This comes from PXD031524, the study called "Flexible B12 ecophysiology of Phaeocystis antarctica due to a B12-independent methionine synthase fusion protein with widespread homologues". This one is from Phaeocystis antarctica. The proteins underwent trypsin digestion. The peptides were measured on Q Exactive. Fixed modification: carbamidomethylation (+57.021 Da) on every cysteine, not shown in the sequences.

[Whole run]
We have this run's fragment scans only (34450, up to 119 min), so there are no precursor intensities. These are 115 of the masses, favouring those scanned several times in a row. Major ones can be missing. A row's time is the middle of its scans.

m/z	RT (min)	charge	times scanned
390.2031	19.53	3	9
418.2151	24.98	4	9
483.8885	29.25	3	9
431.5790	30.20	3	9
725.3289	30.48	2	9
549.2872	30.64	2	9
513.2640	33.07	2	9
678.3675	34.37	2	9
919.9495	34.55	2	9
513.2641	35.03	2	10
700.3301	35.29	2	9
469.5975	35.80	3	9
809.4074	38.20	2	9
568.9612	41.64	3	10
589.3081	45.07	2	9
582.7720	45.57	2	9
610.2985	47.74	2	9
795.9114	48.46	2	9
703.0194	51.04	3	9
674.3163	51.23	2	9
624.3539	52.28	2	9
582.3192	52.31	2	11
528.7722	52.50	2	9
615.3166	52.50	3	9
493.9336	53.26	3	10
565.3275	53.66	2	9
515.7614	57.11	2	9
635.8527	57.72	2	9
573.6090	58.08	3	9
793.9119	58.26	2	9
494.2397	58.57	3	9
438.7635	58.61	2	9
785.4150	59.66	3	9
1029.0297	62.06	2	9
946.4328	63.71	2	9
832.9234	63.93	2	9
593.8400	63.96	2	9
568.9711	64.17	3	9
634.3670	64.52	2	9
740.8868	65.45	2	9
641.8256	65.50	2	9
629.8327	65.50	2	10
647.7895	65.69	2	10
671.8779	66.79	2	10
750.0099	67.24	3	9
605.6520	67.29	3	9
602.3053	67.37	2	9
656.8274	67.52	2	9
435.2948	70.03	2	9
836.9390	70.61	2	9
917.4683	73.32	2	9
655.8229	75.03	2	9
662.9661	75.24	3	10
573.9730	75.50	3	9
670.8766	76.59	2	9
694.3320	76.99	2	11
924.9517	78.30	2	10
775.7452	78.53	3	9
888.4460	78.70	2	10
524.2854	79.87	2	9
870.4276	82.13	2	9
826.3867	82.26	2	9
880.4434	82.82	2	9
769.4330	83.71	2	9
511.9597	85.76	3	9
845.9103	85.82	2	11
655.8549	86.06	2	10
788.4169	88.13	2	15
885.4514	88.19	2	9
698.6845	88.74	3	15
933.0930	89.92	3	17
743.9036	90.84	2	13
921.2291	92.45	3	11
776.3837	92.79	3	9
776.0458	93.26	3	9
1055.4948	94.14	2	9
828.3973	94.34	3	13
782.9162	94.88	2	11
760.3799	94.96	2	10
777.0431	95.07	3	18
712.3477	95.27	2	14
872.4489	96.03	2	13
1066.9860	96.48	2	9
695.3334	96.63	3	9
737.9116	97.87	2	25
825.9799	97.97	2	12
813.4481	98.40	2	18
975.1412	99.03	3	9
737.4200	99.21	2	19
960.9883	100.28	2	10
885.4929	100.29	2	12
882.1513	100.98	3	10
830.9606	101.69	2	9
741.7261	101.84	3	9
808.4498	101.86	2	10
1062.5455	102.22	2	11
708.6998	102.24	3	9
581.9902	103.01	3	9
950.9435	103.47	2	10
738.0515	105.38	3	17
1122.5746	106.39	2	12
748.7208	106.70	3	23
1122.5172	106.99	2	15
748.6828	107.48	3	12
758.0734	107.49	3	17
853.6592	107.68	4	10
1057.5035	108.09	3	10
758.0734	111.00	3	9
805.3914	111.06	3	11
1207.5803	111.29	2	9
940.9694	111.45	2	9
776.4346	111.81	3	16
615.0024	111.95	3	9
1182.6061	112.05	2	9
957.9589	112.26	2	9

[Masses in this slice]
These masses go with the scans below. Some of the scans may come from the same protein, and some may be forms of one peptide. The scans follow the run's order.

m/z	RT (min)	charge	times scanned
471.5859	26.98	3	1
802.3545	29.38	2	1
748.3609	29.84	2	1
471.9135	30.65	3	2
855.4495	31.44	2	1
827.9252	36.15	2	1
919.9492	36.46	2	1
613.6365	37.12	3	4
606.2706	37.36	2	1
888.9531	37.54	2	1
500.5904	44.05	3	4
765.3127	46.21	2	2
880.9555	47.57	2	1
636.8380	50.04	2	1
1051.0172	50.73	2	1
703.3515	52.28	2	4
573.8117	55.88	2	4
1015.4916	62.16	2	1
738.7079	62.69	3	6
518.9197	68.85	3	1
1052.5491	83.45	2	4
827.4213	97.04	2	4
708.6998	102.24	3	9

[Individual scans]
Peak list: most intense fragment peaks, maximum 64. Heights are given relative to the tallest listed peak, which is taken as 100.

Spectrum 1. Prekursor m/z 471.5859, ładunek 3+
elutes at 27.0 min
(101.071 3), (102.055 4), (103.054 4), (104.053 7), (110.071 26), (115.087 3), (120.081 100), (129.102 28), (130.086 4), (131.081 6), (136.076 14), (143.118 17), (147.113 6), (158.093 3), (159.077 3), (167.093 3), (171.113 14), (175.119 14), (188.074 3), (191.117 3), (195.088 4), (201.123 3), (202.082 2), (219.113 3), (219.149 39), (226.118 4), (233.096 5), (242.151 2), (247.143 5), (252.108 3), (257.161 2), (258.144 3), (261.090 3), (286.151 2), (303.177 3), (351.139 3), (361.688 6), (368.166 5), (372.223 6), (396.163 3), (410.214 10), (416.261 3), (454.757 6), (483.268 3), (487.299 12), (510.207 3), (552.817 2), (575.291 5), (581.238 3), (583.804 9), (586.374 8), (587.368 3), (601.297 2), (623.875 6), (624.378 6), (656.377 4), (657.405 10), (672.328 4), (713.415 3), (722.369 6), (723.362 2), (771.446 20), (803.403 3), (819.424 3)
Best candidate: FVSNGHNAVALQR
Posterior probability: 0.99
Protein: Uncharacterized protein (PANT1444_LOCUS16853, A0A7S0F3G3)
Identified fragments: 101.071 = imm. Q; 110.071 = imm. H; 120.081 = imm. F; 143.118 = internal AV-CO; 158.093 = y(1)-NH3; 167.093 = internal GH-CO; 171.113 = internal AV; 175.119 = y(1); 195.088 = internal GH; 202.082 = internal SN; 219.149 = a(2); 242.151 = internal LQ; 247.143 = b(2); 252.108 = internal HN; 286.151 = y(2)-NH3; 303.177 = y(2); 396.163 = internal SNGH; 416.261 = y(3); 454.757 = y(8)^2; 483.268 = y(9)^2; 487.299 = y(4); 575.291 = y(11)-NH3^2; 583.804 = y(11)^2; 657.405 = y(6); 771.446 = y(7)

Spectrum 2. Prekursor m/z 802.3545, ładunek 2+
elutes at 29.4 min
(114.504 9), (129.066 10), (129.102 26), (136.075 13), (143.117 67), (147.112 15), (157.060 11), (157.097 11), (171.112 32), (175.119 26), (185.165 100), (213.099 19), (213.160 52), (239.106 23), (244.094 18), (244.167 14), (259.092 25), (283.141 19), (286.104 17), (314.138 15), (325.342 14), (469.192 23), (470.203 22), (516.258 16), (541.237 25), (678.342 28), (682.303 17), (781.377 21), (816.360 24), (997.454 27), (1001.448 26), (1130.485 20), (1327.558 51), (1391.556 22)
Best candidate: AVSSEEGQQFAQEHG
Posterior probability: 0.99
Protein: Uncharacterized protein (PANT1444_LOCUS762, A0A7S0DZC7)
Identified fragments: 143.117 = a(2); 171.112 = b(2); 213.099 = y(2); 470.203 = y(4); 541.237 = y(5); 816.360 = y(7); 1001.448 = y(9); 1130.485 = y(10)

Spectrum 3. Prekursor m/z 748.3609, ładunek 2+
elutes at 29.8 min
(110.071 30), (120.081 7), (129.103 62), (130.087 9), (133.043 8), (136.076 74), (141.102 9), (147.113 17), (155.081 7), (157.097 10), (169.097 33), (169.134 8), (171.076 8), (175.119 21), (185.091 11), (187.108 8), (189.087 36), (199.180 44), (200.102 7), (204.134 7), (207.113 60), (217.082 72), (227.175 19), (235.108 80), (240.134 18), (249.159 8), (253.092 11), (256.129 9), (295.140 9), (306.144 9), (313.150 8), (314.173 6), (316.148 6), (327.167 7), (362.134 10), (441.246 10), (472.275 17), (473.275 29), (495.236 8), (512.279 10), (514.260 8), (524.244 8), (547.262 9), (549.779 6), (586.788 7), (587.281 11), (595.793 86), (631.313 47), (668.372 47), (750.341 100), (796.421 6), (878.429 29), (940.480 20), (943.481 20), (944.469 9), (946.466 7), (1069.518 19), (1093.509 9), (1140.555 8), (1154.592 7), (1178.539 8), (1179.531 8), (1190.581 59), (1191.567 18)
Best candidate: AYAPSQKPEGERY
Posterior probability: 0.99
Protein: Multifunctional fusion protein (rbcS, G9FID9)
Identified fragments: 136.076 = imm. Y; 141.102 = internal AP-CO; 157.097 = internal PS-CO; 169.097 = internal AP; 185.091 = internal PS; 207.113 = a(2); 235.108 = b(2); 256.129 = internal APS; 295.140 = internal PSQ-H2O; 306.144 = b(3); 313.150 = internal PSQ; 441.246 = internal PSQK; 495.236 = y(8)-NH3^2; 524.244 = y(4); 547.262 = y(9)^2; 586.788 = y(10)-H2O^2; 587.281 = y(10)-NH3^2; 595.793 = y(10)^2; 631.313 = y(11)^2; 750.341 = y(6); 878.429 = y(7); 1093.509 = y(9); 1190.581 = y(10)

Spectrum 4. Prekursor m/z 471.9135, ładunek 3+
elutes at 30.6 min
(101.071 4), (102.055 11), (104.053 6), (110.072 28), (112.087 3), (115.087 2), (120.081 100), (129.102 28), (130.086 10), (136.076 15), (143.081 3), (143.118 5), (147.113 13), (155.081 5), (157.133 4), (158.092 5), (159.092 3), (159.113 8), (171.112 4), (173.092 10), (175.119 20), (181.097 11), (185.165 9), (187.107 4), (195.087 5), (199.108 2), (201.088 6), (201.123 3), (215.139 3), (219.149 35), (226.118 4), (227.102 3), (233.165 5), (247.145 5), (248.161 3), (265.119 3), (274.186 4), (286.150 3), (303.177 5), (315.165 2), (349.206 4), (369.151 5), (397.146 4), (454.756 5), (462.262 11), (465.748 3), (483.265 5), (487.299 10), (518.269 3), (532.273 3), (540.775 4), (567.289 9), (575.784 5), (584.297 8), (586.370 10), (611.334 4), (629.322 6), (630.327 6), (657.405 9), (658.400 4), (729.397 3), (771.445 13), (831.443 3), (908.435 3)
Against scan 1, the neutral mass is about 0.98 Da heavier. Recurring here: scan 1's b(2), y(1), y(2), y(4), y(6), y(7), y(8)^2 and y(9)^2. Shifted by that mass, divided by the ion's charge: scan 1's y(11)^2 to 584.297.
Best candidate: FVSN[Deamidated]GHNAVALQR
Posterior probability: 0.98
Protein: Uncharacterized protein (PANT1444_LOCUS16853, A0A7S0F3G3)
Identified fragments: 101.071 = imm. Q; 110.072 = imm. H; 112.087 = imm. R-NH3; 120.081 = imm. F; 143.118 = internal AV-CO; 158.092 = y(1)-NH3; 159.113 = internal VS-CO; 171.112 = internal AV; 175.119 = y(1); 187.107 = internal VS; 195.087 = internal GH; 219.149 = a(2); 247.145 = b(2); 286.150 = y(2)-NH3; 303.177 = y(2); 397.146 = internal SN[Deamidated]GH; 454.756 = y(8)^2; 483.265 = y(9)^2; 487.299 = y(4); 532.273 = y(10)-NH3^2; 540.775 = y(10)^2; 575.784 = y(11)-NH3^2; 584.297 = y(11)^2; 586.370 = y(5); 657.405 = y(6); 771.445 = y(7)

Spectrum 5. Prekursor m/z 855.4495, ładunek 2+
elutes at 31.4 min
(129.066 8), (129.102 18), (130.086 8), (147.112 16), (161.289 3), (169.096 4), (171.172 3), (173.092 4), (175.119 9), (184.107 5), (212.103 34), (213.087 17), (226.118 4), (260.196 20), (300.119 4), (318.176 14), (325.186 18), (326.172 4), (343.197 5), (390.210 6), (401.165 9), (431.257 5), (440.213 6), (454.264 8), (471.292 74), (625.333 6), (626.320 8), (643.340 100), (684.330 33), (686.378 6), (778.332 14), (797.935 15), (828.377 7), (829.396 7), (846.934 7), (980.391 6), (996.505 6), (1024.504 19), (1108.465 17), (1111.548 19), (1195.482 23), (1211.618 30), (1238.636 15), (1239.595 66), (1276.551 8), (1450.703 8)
Best candidate: DVTRPDGSPVSQPNLK
Posterior probability: 0.90
Protein: Uncharacterized protein (PANT1444_LOCUS12032, A0A7S0EQZ0)
Identified fragments: 129.102 = y(1)-H2O; 130.086 = y(1)-NH3; 147.112 = y(1); 184.107 = internal PN-CO; 212.103 = internal PN; 213.087 = internal PD; 226.118 = internal QP; 260.196 = y(2); 325.186 = internal PNL; 454.264 = y(4)-NH3; 471.292 = y(4); 684.330 = b(6); 686.378 = y(6); 797.935 = y(15)^2; 828.377 = b(8); 846.934 = precursor-NH3^2; 996.505 = a(10); 1024.504 = b(10); 1111.548 = b(11); 1238.636 = y(12); 1239.595 = b(12); 1450.703 = b(14)

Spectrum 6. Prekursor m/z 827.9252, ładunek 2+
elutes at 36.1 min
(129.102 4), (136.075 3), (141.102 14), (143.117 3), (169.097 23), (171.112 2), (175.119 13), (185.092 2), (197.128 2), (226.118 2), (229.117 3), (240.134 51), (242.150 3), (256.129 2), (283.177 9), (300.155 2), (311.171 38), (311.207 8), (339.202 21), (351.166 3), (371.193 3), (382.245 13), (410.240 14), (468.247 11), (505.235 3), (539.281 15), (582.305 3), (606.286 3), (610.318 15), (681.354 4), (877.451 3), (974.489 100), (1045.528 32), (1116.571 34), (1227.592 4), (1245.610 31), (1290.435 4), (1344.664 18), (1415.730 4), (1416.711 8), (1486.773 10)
Best candidate: none found

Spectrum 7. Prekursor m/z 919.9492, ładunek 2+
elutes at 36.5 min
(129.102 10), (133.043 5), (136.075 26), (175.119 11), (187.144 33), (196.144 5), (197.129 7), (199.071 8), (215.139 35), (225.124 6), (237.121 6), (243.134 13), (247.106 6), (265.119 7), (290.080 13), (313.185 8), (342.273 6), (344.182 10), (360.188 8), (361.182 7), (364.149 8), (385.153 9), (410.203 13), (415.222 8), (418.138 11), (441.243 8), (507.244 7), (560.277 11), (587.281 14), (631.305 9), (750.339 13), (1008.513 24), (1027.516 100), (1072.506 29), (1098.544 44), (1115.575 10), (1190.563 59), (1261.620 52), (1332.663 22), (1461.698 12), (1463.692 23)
Best candidate: YTIEAYAPSQKPEGER
Posterior probability: 0.99
Protein: Multifunctional fusion protein (rbcS, G9FID9)
Identified fragments: 136.075 = imm. Y; 175.119 = y(1); 187.144 = internal TI-CO; 197.129 = internal TI-H2O; 215.139 = internal TI; 225.124 = internal IE-H2O; 237.121 = a(2); 243.134 = internal IE; 247.106 = b(2)-H2O; 265.119 = b(2); 344.182 = internal TIE; 360.188 = b(3)-H2O; 361.182 = y(3); 364.149 = internal EAY; 415.222 = internal TIEA; 441.243 = internal PSQK; 507.244 = b(4); 560.277 = b(5)-H2O; 587.281 = y(5); 631.305 = y(11)^2; 1027.516 = y(9); 1098.544 = y(10); 1261.620 = y(11); 1332.663 = y(12); 1461.698 = y(13)

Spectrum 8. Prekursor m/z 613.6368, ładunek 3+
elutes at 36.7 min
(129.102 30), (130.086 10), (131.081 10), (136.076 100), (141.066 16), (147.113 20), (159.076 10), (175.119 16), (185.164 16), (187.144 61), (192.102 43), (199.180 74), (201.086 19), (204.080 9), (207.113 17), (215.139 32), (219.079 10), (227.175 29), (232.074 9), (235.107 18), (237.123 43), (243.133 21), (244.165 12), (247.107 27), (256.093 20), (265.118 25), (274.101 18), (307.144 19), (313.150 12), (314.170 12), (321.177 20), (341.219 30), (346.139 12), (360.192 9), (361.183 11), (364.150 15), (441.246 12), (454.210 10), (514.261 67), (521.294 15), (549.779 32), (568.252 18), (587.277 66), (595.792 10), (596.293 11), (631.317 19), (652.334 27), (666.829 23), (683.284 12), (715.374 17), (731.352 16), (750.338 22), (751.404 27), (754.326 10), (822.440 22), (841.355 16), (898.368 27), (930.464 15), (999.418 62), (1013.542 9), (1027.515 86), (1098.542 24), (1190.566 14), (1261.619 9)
The same neutral mass as scan 7, at another charge and at about the same time. Recurring here: scan 7's b(2), y(1), y(3), y(5), y(9), y(10), y(11) and y(11)^2.
Best candidate: YTIEAYAPSQKPEGER
Posterior probability: 0.99
Protein: Multifunctional fusion protein (rbcS, G9FID9)
Identified fragments: 136.076 = imm. Y; 175.119 = y(1); 237.123 = a(2); 247.107 = b(2)-H2O; 265.118 = b(2); 313.150 = internal PSQ; 314.170 = internal IEA; 346.139 = internal EAY-H2O; 360.192 = b(3)-H2O; 361.183 = y(3); 364.150 = internal EAY; 441.246 = internal PSQK; 514.261 = y(9)^2; 549.779 = y(10)^2; 587.277 = y(5); 631.317 = y(11)^2; 666.829 = y(12)^2; 715.374 = y(6); 731.352 = y(13)^2; 930.464 = y(8); 1027.515 = y(9); 1098.542 = y(10); 1261.619 = y(11)

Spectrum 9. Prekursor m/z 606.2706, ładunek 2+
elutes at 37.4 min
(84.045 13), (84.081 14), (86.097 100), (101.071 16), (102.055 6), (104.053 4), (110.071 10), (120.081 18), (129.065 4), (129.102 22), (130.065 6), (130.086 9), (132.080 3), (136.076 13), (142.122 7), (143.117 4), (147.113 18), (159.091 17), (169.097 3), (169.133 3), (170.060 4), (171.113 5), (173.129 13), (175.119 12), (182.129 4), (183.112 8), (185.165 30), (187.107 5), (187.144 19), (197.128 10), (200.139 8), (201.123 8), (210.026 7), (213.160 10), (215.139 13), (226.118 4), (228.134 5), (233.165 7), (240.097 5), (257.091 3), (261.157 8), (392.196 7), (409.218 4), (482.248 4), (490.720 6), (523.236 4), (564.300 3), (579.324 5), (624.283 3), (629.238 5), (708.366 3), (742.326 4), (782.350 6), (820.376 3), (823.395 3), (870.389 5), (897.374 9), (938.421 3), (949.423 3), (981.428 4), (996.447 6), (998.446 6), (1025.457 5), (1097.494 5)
Best candidate: WSDDEAVAYR
Posterior probability: 0.90
Protein: Eukaryotic translation initiation factor 2A (PANT1444_LOCUS16556, A0A7S0F6W5)
Identified fragments: 84.045 = imm. E-H2O; 102.055 = imm. E; 136.076 = imm. Y; 159.091 = imm. W; 175.119 = y(1); 392.196 = y(3)-NH3; 409.218 = y(3); 579.324 = y(5); 708.366 = y(6); 823.395 = y(7); 938.421 = y(8); 1025.457 = y(9)

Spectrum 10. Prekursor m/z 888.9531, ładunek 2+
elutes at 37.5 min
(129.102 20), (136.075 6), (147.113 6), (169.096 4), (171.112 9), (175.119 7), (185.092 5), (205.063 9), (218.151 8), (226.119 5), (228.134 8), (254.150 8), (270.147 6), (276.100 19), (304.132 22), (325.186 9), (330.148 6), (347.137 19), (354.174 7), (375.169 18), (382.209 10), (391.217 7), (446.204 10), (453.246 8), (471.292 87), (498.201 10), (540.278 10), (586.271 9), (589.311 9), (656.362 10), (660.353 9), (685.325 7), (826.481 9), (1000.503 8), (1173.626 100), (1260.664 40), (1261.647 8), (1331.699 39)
Best candidate: VGM[Oxidation]AAASPSYGLGQPGVAK
Posterior probability: 0.99
Protein: Uncharacterized protein (PANT1444_LOCUS762, A0A7S0DZC7)
Identified fragments: 129.102 = a(2); 136.075 = imm. Y; 147.113 = y(1); 171.112 = internal GL; 185.092 = internal SP; 205.063 = internal GM[Oxidation]; 218.151 = y(2); 226.119 = internal QP; 228.134 = internal GLG; 254.150 = internal PGV; 276.100 = internal GM[Oxidation]A; 304.132 = b(3); 325.186 = internal PGVA; 347.137 = internal GM[Oxidation]AA; 375.169 = b(4); 382.209 = b(5)-CH4SO; 446.204 = b(5); 453.246 = b(6)-CH4SO; 471.292 = y(5); 540.278 = b(7)-CH4SO; 586.271 = b(7)-H2O; 656.362 = y(7); 826.481 = y(9); 1173.626 = y(12); 1260.664 = y(13); 1331.699 = y(14)

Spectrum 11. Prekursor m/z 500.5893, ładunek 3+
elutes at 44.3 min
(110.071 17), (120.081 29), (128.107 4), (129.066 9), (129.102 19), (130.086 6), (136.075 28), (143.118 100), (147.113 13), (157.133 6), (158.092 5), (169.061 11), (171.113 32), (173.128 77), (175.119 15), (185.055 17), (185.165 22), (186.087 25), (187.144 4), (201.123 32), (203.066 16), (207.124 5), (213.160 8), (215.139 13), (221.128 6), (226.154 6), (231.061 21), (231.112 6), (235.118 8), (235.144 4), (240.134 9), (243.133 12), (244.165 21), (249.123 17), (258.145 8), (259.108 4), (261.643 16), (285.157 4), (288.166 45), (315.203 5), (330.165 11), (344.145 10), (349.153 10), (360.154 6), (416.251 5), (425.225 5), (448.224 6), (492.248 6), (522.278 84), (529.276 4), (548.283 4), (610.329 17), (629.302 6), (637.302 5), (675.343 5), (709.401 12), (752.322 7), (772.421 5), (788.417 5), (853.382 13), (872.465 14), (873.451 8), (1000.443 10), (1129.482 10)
Best candidate: unassigned

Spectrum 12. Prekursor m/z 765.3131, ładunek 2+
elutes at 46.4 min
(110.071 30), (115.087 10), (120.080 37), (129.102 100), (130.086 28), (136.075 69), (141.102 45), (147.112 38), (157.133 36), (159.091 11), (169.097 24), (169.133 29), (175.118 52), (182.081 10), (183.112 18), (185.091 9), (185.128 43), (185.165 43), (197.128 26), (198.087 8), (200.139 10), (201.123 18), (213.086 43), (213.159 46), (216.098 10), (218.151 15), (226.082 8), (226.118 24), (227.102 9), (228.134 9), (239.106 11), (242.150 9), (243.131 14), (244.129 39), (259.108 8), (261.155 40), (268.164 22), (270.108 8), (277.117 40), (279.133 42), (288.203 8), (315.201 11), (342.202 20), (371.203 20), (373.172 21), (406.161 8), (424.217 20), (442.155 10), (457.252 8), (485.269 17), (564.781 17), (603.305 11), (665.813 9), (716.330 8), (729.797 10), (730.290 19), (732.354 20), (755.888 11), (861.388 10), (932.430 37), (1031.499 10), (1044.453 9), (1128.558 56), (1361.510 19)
Best candidate: APDGGDWDEYYNK
Posterior probability: 0.99
Protein: Uncharacterized protein (PANT1444_LOCUS13378, A0A7S0EUJ4)
Identified fragments: 129.102 = y(1)-H2O; 130.086 = y(1)-NH3; 136.075 = imm. Y; 141.102 = a(2); 147.112 = y(1); 159.091 = imm. W; 169.097 = b(2); 244.129 = y(2)-NH3; 261.155 = y(2); 270.108 = internal PDG; 424.217 = y(3); 442.155 = internal PDGGD; 729.797 = y(12)^2

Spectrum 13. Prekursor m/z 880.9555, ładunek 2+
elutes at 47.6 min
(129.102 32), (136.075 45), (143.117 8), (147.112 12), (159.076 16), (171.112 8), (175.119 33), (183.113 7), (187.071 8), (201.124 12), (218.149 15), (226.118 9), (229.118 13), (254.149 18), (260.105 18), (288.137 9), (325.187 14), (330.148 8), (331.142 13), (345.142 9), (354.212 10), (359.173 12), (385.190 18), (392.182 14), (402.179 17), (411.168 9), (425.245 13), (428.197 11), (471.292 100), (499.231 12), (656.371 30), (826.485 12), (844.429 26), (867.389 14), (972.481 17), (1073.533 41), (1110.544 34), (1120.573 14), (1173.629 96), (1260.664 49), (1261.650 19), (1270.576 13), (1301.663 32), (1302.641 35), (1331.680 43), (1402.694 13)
Compared with scan 10, this peptide measures about 16.00 Da lighter. The peaks in common include that scan's y(1), y(2), y(5), y(7), y(9), y(12), y(13) and y(14). Moved by the same mass: that scan's b(3) to 288.137, b(4) to 359.173.
Best candidate: VGMAAASPSYGLGQPGVAK
Posterior probability: 0.99
Protein: Uncharacterized protein (PANT1444_LOCUS762, A0A7S0DZC7)
Identified fragments: 129.102 = a(2); 136.075 = imm. Y; 143.117 = internal GL-CO; 147.112 = y(1); 159.076 = internal AS; 171.112 = internal GL; 201.124 = y(2)-NH3; 218.149 = y(2); 226.118 = internal QP; 254.149 = internal PGV; 260.105 = internal GMA; 288.137 = b(3); 325.187 = internal PGVA; 331.142 = internal GMAA; 359.173 = b(4); 471.292 = y(5); 656.371 = y(7); 826.485 = y(9); 1173.629 = y(12); 1260.664 = y(13); 1331.680 = y(14)

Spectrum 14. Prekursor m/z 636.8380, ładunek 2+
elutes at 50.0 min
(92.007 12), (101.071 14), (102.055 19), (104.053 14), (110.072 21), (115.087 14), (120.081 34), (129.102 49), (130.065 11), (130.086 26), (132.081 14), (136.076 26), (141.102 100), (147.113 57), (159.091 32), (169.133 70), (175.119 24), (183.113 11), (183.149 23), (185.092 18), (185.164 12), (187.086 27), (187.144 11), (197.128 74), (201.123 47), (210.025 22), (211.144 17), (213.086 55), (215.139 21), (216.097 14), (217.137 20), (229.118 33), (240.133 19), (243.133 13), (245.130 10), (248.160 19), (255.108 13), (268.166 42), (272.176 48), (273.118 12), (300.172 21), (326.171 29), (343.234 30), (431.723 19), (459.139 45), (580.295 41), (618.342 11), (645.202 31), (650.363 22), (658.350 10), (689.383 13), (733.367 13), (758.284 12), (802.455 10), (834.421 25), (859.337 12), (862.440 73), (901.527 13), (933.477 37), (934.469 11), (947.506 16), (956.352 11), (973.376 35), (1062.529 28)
Best candidate: LPDLTDEQITK
Posterior probability: 0.99
Protein: Multifunctional fusion protein (rbcS, G9FID9)
Identified fragments: 101.071 = imm. Q; 102.055 = imm. E; 129.102 = y(1)-H2O; 130.086 = y(1)-NH3; 147.113 = y(1); 183.149 = a(2); 211.144 = b(2); 248.160 = y(2); 326.171 = b(3); 343.234 = y(3)-H2O; 580.295 = y(10)^2; 618.342 = y(5); 733.367 = y(6); 834.421 = y(7); 947.506 = y(8); 1062.529 = y(9)

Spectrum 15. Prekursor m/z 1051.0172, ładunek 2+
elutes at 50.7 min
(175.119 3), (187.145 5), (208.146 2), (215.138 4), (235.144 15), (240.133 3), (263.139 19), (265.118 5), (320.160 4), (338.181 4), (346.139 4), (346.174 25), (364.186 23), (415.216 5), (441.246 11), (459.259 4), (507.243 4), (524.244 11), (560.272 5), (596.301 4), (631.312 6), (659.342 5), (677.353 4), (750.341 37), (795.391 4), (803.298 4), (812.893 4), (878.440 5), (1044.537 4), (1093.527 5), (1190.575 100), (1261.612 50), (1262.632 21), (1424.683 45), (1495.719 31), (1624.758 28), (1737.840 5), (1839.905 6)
Against scan 3, this peptide measures about 605.31 Da heavier. Shared peaks include that scan's y(4), y(6), y(7), y(9), y(10) and y(11)^2.
Best candidate: VYTIEAYAPSQKPEGERY
Posterior probability: 0.99
Protein: Multifunctional fusion protein (rbcS, G9FID9)
Identified fragments: 187.145 = internal TI-CO; 215.138 = internal TI; 235.144 = a(2); 263.139 = b(2); 265.118 = internal YT; 338.181 = y(2); 346.174 = b(3)-H2O; 364.186 = b(3); 415.216 = internal TIEA; 441.246 = internal PSQK; 459.259 = b(4)-H2O; 507.243 = internal YTIE; 524.244 = y(4); 631.312 = y(11)^2; 659.342 = b(6)-H2O; 677.353 = b(6); 750.341 = y(6); 812.893 = y(14)^2; 878.440 = y(7); 1093.527 = y(9); 1190.575 = y(10); 1261.612 = y(11); 1424.683 = y(12); 1495.719 = y(13); 1624.758 = y(14); 1737.840 = y(15)

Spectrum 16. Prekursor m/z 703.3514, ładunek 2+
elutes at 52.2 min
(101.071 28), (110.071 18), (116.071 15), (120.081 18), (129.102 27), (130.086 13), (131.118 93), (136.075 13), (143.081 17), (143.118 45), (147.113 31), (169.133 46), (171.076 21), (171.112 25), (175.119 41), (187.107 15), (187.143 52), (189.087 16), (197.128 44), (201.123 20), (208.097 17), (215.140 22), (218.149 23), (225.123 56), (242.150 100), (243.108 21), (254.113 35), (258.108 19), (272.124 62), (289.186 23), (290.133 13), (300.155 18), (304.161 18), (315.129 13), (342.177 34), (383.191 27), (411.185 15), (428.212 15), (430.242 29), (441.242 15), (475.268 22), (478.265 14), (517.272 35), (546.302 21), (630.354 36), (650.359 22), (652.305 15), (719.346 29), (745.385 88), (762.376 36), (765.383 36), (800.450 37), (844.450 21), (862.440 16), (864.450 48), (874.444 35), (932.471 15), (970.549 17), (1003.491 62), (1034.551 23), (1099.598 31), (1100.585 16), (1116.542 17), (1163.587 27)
Best candidate: TSTIEEAQAWAAK
Posterior probability: 0.99
Protein: PH domain-containing protein (PANT1444_LOCUS19387, A0A7S0NEA3)
Identified fragments: 101.071 = imm. Q; 129.102 = y(1)-H2O; 130.086 = y(1)-NH3; 147.113 = y(1); 171.076 = b(2)-H2O; 189.087 = b(2); 201.123 = y(2)-NH3; 218.149 = y(2); 272.124 = b(3)-H2O; 289.186 = y(3); 290.133 = b(3); 475.268 = y(4); 546.302 = y(5); 874.444 = y(8); 1003.491 = y(9)

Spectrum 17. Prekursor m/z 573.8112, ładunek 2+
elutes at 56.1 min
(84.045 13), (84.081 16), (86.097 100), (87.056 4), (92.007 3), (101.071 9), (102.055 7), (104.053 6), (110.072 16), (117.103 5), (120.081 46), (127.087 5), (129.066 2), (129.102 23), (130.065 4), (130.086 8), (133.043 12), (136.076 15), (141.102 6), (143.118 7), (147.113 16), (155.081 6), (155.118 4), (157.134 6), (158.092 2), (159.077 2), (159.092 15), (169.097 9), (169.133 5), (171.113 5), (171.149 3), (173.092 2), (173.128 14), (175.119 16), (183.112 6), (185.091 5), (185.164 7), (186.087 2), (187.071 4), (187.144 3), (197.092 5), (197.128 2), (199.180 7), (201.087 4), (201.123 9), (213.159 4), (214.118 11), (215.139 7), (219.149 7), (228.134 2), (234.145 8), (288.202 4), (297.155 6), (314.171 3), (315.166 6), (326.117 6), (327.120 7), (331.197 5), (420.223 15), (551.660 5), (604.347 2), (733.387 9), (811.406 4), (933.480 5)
Best candidate: VNTVEAIWSK
Posterior probability: 0.99
Protein: Histidine kinase/HSP90-like ATPase domain-containing protein (PANT1444_LOCUS3970, A0A7S0E610)
Identified fragments: 84.045 = imm. E-H2O; 84.081 = imm. K-NH3; 86.097 = imm. L/I; 87.056 = imm. N; 102.055 = imm. E; 129.102 = y(1)-H2O; 130.086 = y(1)-NH3; 147.113 = y(1); 159.092 = imm. W; 197.092 = b(2)-NH3; 214.118 = b(2); 234.145 = y(2); 297.155 = b(3)-H2O; 314.171 = internal EAI; 315.166 = b(3); 420.223 = y(3); 604.347 = y(5); 733.387 = y(6)

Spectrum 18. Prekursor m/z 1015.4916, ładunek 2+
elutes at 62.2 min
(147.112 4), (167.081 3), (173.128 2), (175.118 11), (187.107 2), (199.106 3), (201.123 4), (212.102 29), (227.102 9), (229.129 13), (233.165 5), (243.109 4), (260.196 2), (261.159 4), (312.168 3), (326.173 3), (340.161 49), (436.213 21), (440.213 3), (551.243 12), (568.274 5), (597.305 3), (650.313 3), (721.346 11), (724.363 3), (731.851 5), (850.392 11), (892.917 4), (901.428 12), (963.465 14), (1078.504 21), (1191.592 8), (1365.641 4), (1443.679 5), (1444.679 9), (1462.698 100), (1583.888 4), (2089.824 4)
Best candidate: DLPNQPSSLDLEAVDSSSR
Posterior probability: 0.99
Protein: Formin FH3 domain-containing protein (PANT1444_LOCUS20720, A0A7S0I508)
Identified fragments: 175.118 = y(1); 201.123 = a(2); 212.102 = internal PN; 243.109 = internal NQ; 326.173 = b(3); 340.161 = internal PNQ; 436.213 = y(4); 440.213 = b(4); 551.243 = y(5); 568.274 = b(5); 650.313 = y(6); 721.346 = y(7); 731.851 = y(14)^2; 850.392 = y(8); 892.917 = y(17)-NH3^2; 901.428 = y(17)^2; 963.465 = y(9); 1078.504 = y(10); 1191.592 = y(11); 1365.641 = y(13); 1444.679 = y(14)-H2O; 1462.698 = y(14)

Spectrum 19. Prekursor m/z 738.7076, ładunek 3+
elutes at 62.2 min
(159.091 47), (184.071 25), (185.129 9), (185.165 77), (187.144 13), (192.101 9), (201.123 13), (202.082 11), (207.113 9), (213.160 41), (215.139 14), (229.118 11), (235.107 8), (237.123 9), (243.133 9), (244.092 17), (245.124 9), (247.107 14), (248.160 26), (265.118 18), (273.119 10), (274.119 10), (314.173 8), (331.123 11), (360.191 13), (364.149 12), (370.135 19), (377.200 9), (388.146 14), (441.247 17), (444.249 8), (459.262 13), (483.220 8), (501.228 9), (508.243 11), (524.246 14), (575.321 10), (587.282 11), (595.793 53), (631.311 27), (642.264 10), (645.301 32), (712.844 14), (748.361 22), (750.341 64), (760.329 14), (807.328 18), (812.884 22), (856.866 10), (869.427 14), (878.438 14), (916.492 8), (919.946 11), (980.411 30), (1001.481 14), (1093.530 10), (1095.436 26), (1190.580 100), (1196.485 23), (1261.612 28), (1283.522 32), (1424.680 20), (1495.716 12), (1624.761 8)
Compared with scan 15, the neutral mass is about 113.08 Da heavier. Shared peaks include scan 15's y(9), y(10), y(11), y(11)^2, y(12), y(13), y(14) and y(14)^2.
Best candidate: LVYTIEAYAPSQKPEGERY
Posterior probability: 0.99
Protein: Multifunctional fusion protein (rbcS, G9FID9)
Identified fragments: 185.165 = a(2); 187.144 = internal TI-CO; 207.113 = internal AY-CO; 213.160 = b(2); 215.139 = internal TI; 235.107 = internal AY; 237.123 = internal YT-CO; 243.133 = internal IE; 247.107 = internal YT-H2O; 265.118 = internal YT; 314.173 = internal IEA; 364.149 = internal EAY; 441.247 = internal PSQK; 459.262 = b(4)-H2O; 524.246 = y(4); 587.282 = y(10)-NH3^2; 595.793 = y(10)^2; 631.311 = y(11)^2; 712.844 = y(12)^2; 748.361 = y(13)^2; 750.341 = y(6); 812.884 = y(14)^2; 869.427 = y(15)^2; 878.438 = y(7); 919.946 = y(16)^2; 1001.481 = y(17)^2; 1093.530 = y(9); 1190.580 = y(10); 1261.612 = y(11); 1424.680 = y(12); 1495.716 = y(13); 1624.761 = y(14)

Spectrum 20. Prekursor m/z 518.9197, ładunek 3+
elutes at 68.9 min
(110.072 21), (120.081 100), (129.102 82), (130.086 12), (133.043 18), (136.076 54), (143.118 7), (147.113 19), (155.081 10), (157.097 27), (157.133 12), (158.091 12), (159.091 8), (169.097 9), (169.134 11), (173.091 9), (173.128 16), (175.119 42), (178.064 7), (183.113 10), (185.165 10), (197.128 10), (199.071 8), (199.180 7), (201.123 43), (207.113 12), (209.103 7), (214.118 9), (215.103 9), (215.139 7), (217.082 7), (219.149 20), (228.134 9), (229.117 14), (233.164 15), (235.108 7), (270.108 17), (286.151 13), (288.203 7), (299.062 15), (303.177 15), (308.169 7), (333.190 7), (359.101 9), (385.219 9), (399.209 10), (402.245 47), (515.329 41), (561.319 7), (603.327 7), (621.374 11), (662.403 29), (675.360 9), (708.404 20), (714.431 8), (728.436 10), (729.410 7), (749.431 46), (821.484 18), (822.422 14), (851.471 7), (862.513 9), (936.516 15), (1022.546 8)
Best candidate: GVESCCLSFIVQR
Posterior probability: 0.99
Protein: Multifunctional fusion protein (rbcS, G9FID9)
Identified fragments: 120.081 = imm. F; 129.102 = a(2); 133.043 = imm. C(cam); 157.097 = b(2); 158.091 = y(1)-NH3; 173.128 = internal LS-CO; 175.119 = y(1); 183.113 = internal LS-H2O; 199.071 = internal ES-H2O; 201.123 = internal LS; 207.113 = internal SF-CO; 217.082 = internal ES; 228.134 = internal VQ; 229.117 = internal VE; 235.108 = internal SF; 286.151 = y(2)-NH3; 303.177 = y(2); 385.219 = y(3)-NH3; 402.245 = y(3); 515.329 = y(4); 662.403 = y(5); 749.431 = y(6); 862.513 = y(7); 1022.546 = y(8)

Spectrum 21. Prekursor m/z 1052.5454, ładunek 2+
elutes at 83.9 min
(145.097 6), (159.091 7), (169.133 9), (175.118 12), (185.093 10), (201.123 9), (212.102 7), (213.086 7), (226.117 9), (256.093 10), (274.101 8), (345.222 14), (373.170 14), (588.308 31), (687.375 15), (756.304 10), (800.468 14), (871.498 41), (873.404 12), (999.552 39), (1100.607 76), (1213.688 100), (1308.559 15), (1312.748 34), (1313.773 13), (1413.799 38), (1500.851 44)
Best candidate: AGDGTTTSTVLTQALVNEGLR
Posterior probability: 0.99
Protein: Uncharacterized protein (PANT1444_LOCUS16853, A0A7S0F3G3)
Identified fragments: 175.118 = y(1); 201.123 = internal TV; 256.093 = internal DGT-H2O; 274.101 = internal DGT; 345.222 = y(3); 588.308 = y(5); 687.375 = y(6); 800.468 = y(7); 871.498 = y(8); 873.404 = b(10)-H2O; 999.552 = y(9); 1100.607 = y(10); 1213.688 = y(11); 1312.748 = y(12); 1413.799 = y(13); 1500.851 = y(14)

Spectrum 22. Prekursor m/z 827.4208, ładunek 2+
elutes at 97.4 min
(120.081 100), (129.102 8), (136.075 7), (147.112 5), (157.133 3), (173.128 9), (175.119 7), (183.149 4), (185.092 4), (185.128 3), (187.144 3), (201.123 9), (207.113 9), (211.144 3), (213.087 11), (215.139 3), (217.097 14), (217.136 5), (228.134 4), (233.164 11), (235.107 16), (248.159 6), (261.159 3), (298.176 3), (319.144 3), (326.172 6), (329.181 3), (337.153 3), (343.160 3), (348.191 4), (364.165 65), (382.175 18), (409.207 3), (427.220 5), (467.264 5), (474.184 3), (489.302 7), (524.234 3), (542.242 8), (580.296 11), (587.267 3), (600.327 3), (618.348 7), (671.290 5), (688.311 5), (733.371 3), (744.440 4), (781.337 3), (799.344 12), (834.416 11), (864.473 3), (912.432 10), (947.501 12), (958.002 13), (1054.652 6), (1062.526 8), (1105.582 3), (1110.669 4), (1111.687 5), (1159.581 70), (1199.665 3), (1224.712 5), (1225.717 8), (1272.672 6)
Relative to scan 14, the neutral mass is about 381.17 Da heavier. Recurring here: that scan's y(1), y(2), y(5), y(6), y(7), y(8), y(9) and y(10)^2.
Best candidate: FSFLPDLTDEQITK
Posterior probability: 0.99
Protein: Multifunctional fusion protein (rbcS, G9FID9)
Identified fragments: 120.081 = imm. F; 129.102 = y(1)-H2O; 147.112 = y(1); 183.149 = internal LP-CO; 185.092 = internal PD-CO; 187.144 = internal LT-CO; 207.113 = a(2); 211.144 = internal LP; 213.087 = internal PD; 215.139 = internal LT; 217.097 = b(2)-H2O; 233.164 = internal FL-CO; 235.107 = b(2); 248.159 = y(2); 261.159 = internal FL; 326.172 = internal LPD; 348.191 = internal SFL; 364.165 = b(3)-H2O; 382.175 = b(3); 427.220 = internal PDLT; 474.184 = internal TDEQ; 489.302 = y(4); 542.242 = internal PDLTD; 580.296 = y(10)^2; 600.327 = y(5)-H2O; 618.348 = y(5); 671.290 = internal PDLTDE; 733.371 = y(6); 834.416 = y(7); 947.501 = y(8); 1062.526 = y(9); 1159.581 = y(10); 1272.672 = y(11)

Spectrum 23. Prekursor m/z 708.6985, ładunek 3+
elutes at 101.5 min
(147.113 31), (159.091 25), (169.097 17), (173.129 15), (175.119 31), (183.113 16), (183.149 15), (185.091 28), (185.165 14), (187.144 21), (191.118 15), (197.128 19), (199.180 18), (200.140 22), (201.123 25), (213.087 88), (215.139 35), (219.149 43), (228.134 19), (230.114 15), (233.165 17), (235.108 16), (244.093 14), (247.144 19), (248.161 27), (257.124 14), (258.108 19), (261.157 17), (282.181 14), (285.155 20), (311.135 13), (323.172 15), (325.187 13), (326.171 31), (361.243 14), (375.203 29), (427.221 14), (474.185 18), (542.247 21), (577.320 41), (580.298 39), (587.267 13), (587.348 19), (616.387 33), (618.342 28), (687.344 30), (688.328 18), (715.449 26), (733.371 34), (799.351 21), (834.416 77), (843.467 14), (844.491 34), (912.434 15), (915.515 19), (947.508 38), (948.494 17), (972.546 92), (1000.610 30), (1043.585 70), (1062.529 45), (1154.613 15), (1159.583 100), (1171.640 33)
Compared with scan 22, this peptide measures about 470.25 Da heavier. The peaks in common include scan 22's y(2), y(5), y(6), y(7), y(8), y(9), y(10) and y(10)^2.
Best candidate: LTQGAFSFLPDLTDEQITK
Posterior probability: 0.99
Protein: Multifunctional fusion protein (rbcS, G9FID9)
Identified fragments: 147.113 = y(1); 187.144 = a(2); 197.128 = b(2)-H2O; 215.139 = b(2); 248.161 = y(2); 257.124 = internal QGA; 325.187 = b(3)-H2O; 326.171 = b(3)-NH3; 361.243 = y(3); 427.221 = internal PDLT; 474.185 = internal TDEQ; 542.247 = internal PDLTD; 580.298 = y(10)^2; 618.342 = y(5); 687.344 = b(7)-H2O; 688.328 = b(7)-NH3; 733.371 = y(6); 834.416 = y(7); 947.508 = y(8); 948.494 = b(9)-NH3; 1062.529 = y(9); 1159.583 = y(10)

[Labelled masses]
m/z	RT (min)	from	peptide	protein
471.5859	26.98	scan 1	FVSNGHNAVALQR	Uncharacterized protein (A0A7S0F3G3)
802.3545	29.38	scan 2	AVSSEEGQQFAQEHG	Uncharacterized protein (A0A7S0DZC7)
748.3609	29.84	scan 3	AYAPSQKPEGERY	rbcS
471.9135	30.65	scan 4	FVSN[Deamidated]GHNAVALQR	Uncharacterized protein (A0A7S0F3G3)
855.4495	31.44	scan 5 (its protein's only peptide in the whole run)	DVTRPDGSPVSQPNLK	Uncharacterized protein (A0A7S0EQZ0) (rests on one peptide)
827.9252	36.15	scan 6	unassigned	-
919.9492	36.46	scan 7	YTIEAYAPSQKPEGER	rbcS
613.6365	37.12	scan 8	YTIEAYAPSQKPEGER	rbcS
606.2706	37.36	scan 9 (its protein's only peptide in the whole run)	WSDDEAVAYR	Eukaryotic translation initiation factor 2A (A0A7S0F6W5) (rests on one peptide)
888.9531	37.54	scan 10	VGM[Oxidation]AAASPSYGLGQPGVAK	Uncharacterized protein (A0A7S0DZC7)
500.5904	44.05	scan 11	unassigned	-
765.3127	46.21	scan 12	APDGGDWDEYYNK	Uncharacterized protein (A0A7S0EUJ4)
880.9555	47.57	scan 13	VGMAAASPSYGLGQPGVAK	Uncharacterized protein (A0A7S0DZC7)
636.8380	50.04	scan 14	LPDLTDEQITK	rbcS
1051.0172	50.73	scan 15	VYTIEAYAPSQKPEGERY	rbcS
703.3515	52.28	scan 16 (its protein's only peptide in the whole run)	TSTIEEAQAWAAK	PH domain-containing protein (A0A7S0NEA3) (rests on one peptide)
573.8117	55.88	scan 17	VNTVEAIWSK	Histidine kinase/HSP90-like ATPase domain-containing protein (A0A7S0E610)
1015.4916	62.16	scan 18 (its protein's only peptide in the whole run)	DLPNQPSSLDLEAVDSSSR	Formin FH3 domain-containing protein (A0A7S0I508) (rests on one peptide)
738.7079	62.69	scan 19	LVYTIEAYAPSQKPEGERY	rbcS
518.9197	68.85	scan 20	GVESCCLSFIVQR	rbcS
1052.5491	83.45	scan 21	AGDGTTTSTVLTQALVNEGLR	Uncharacterized protein (A0A7S0F3G3)
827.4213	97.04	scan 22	FSFLPDLTDEQITK	rbcS
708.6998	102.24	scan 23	LTQGAFSFLPDLTDEQITK	rbcS

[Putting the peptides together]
- Scans 1, 4 and 21: 2 peptides of Uncharacterized protein (PANT1444_LOCUS16853, A0A7S0F3G3). These scans cover residues 138-171 of its 610 residues.
- Scans 2, 10 and 13: 2 peptides of Uncharacterized protein (PANT1444_LOCUS762, A0A7S0DZC7). These scans cover residues 128-142 and 187-205 of its 210 residues.
- Scans 3, 7, 8, 14, 15, 19, 20, 22 and 23: 8 peptides of Multifunctional fusion protein (rbcS, G9FID9). These scans cover residues 3-21, 90-102 and 121-139 of its 139 residues.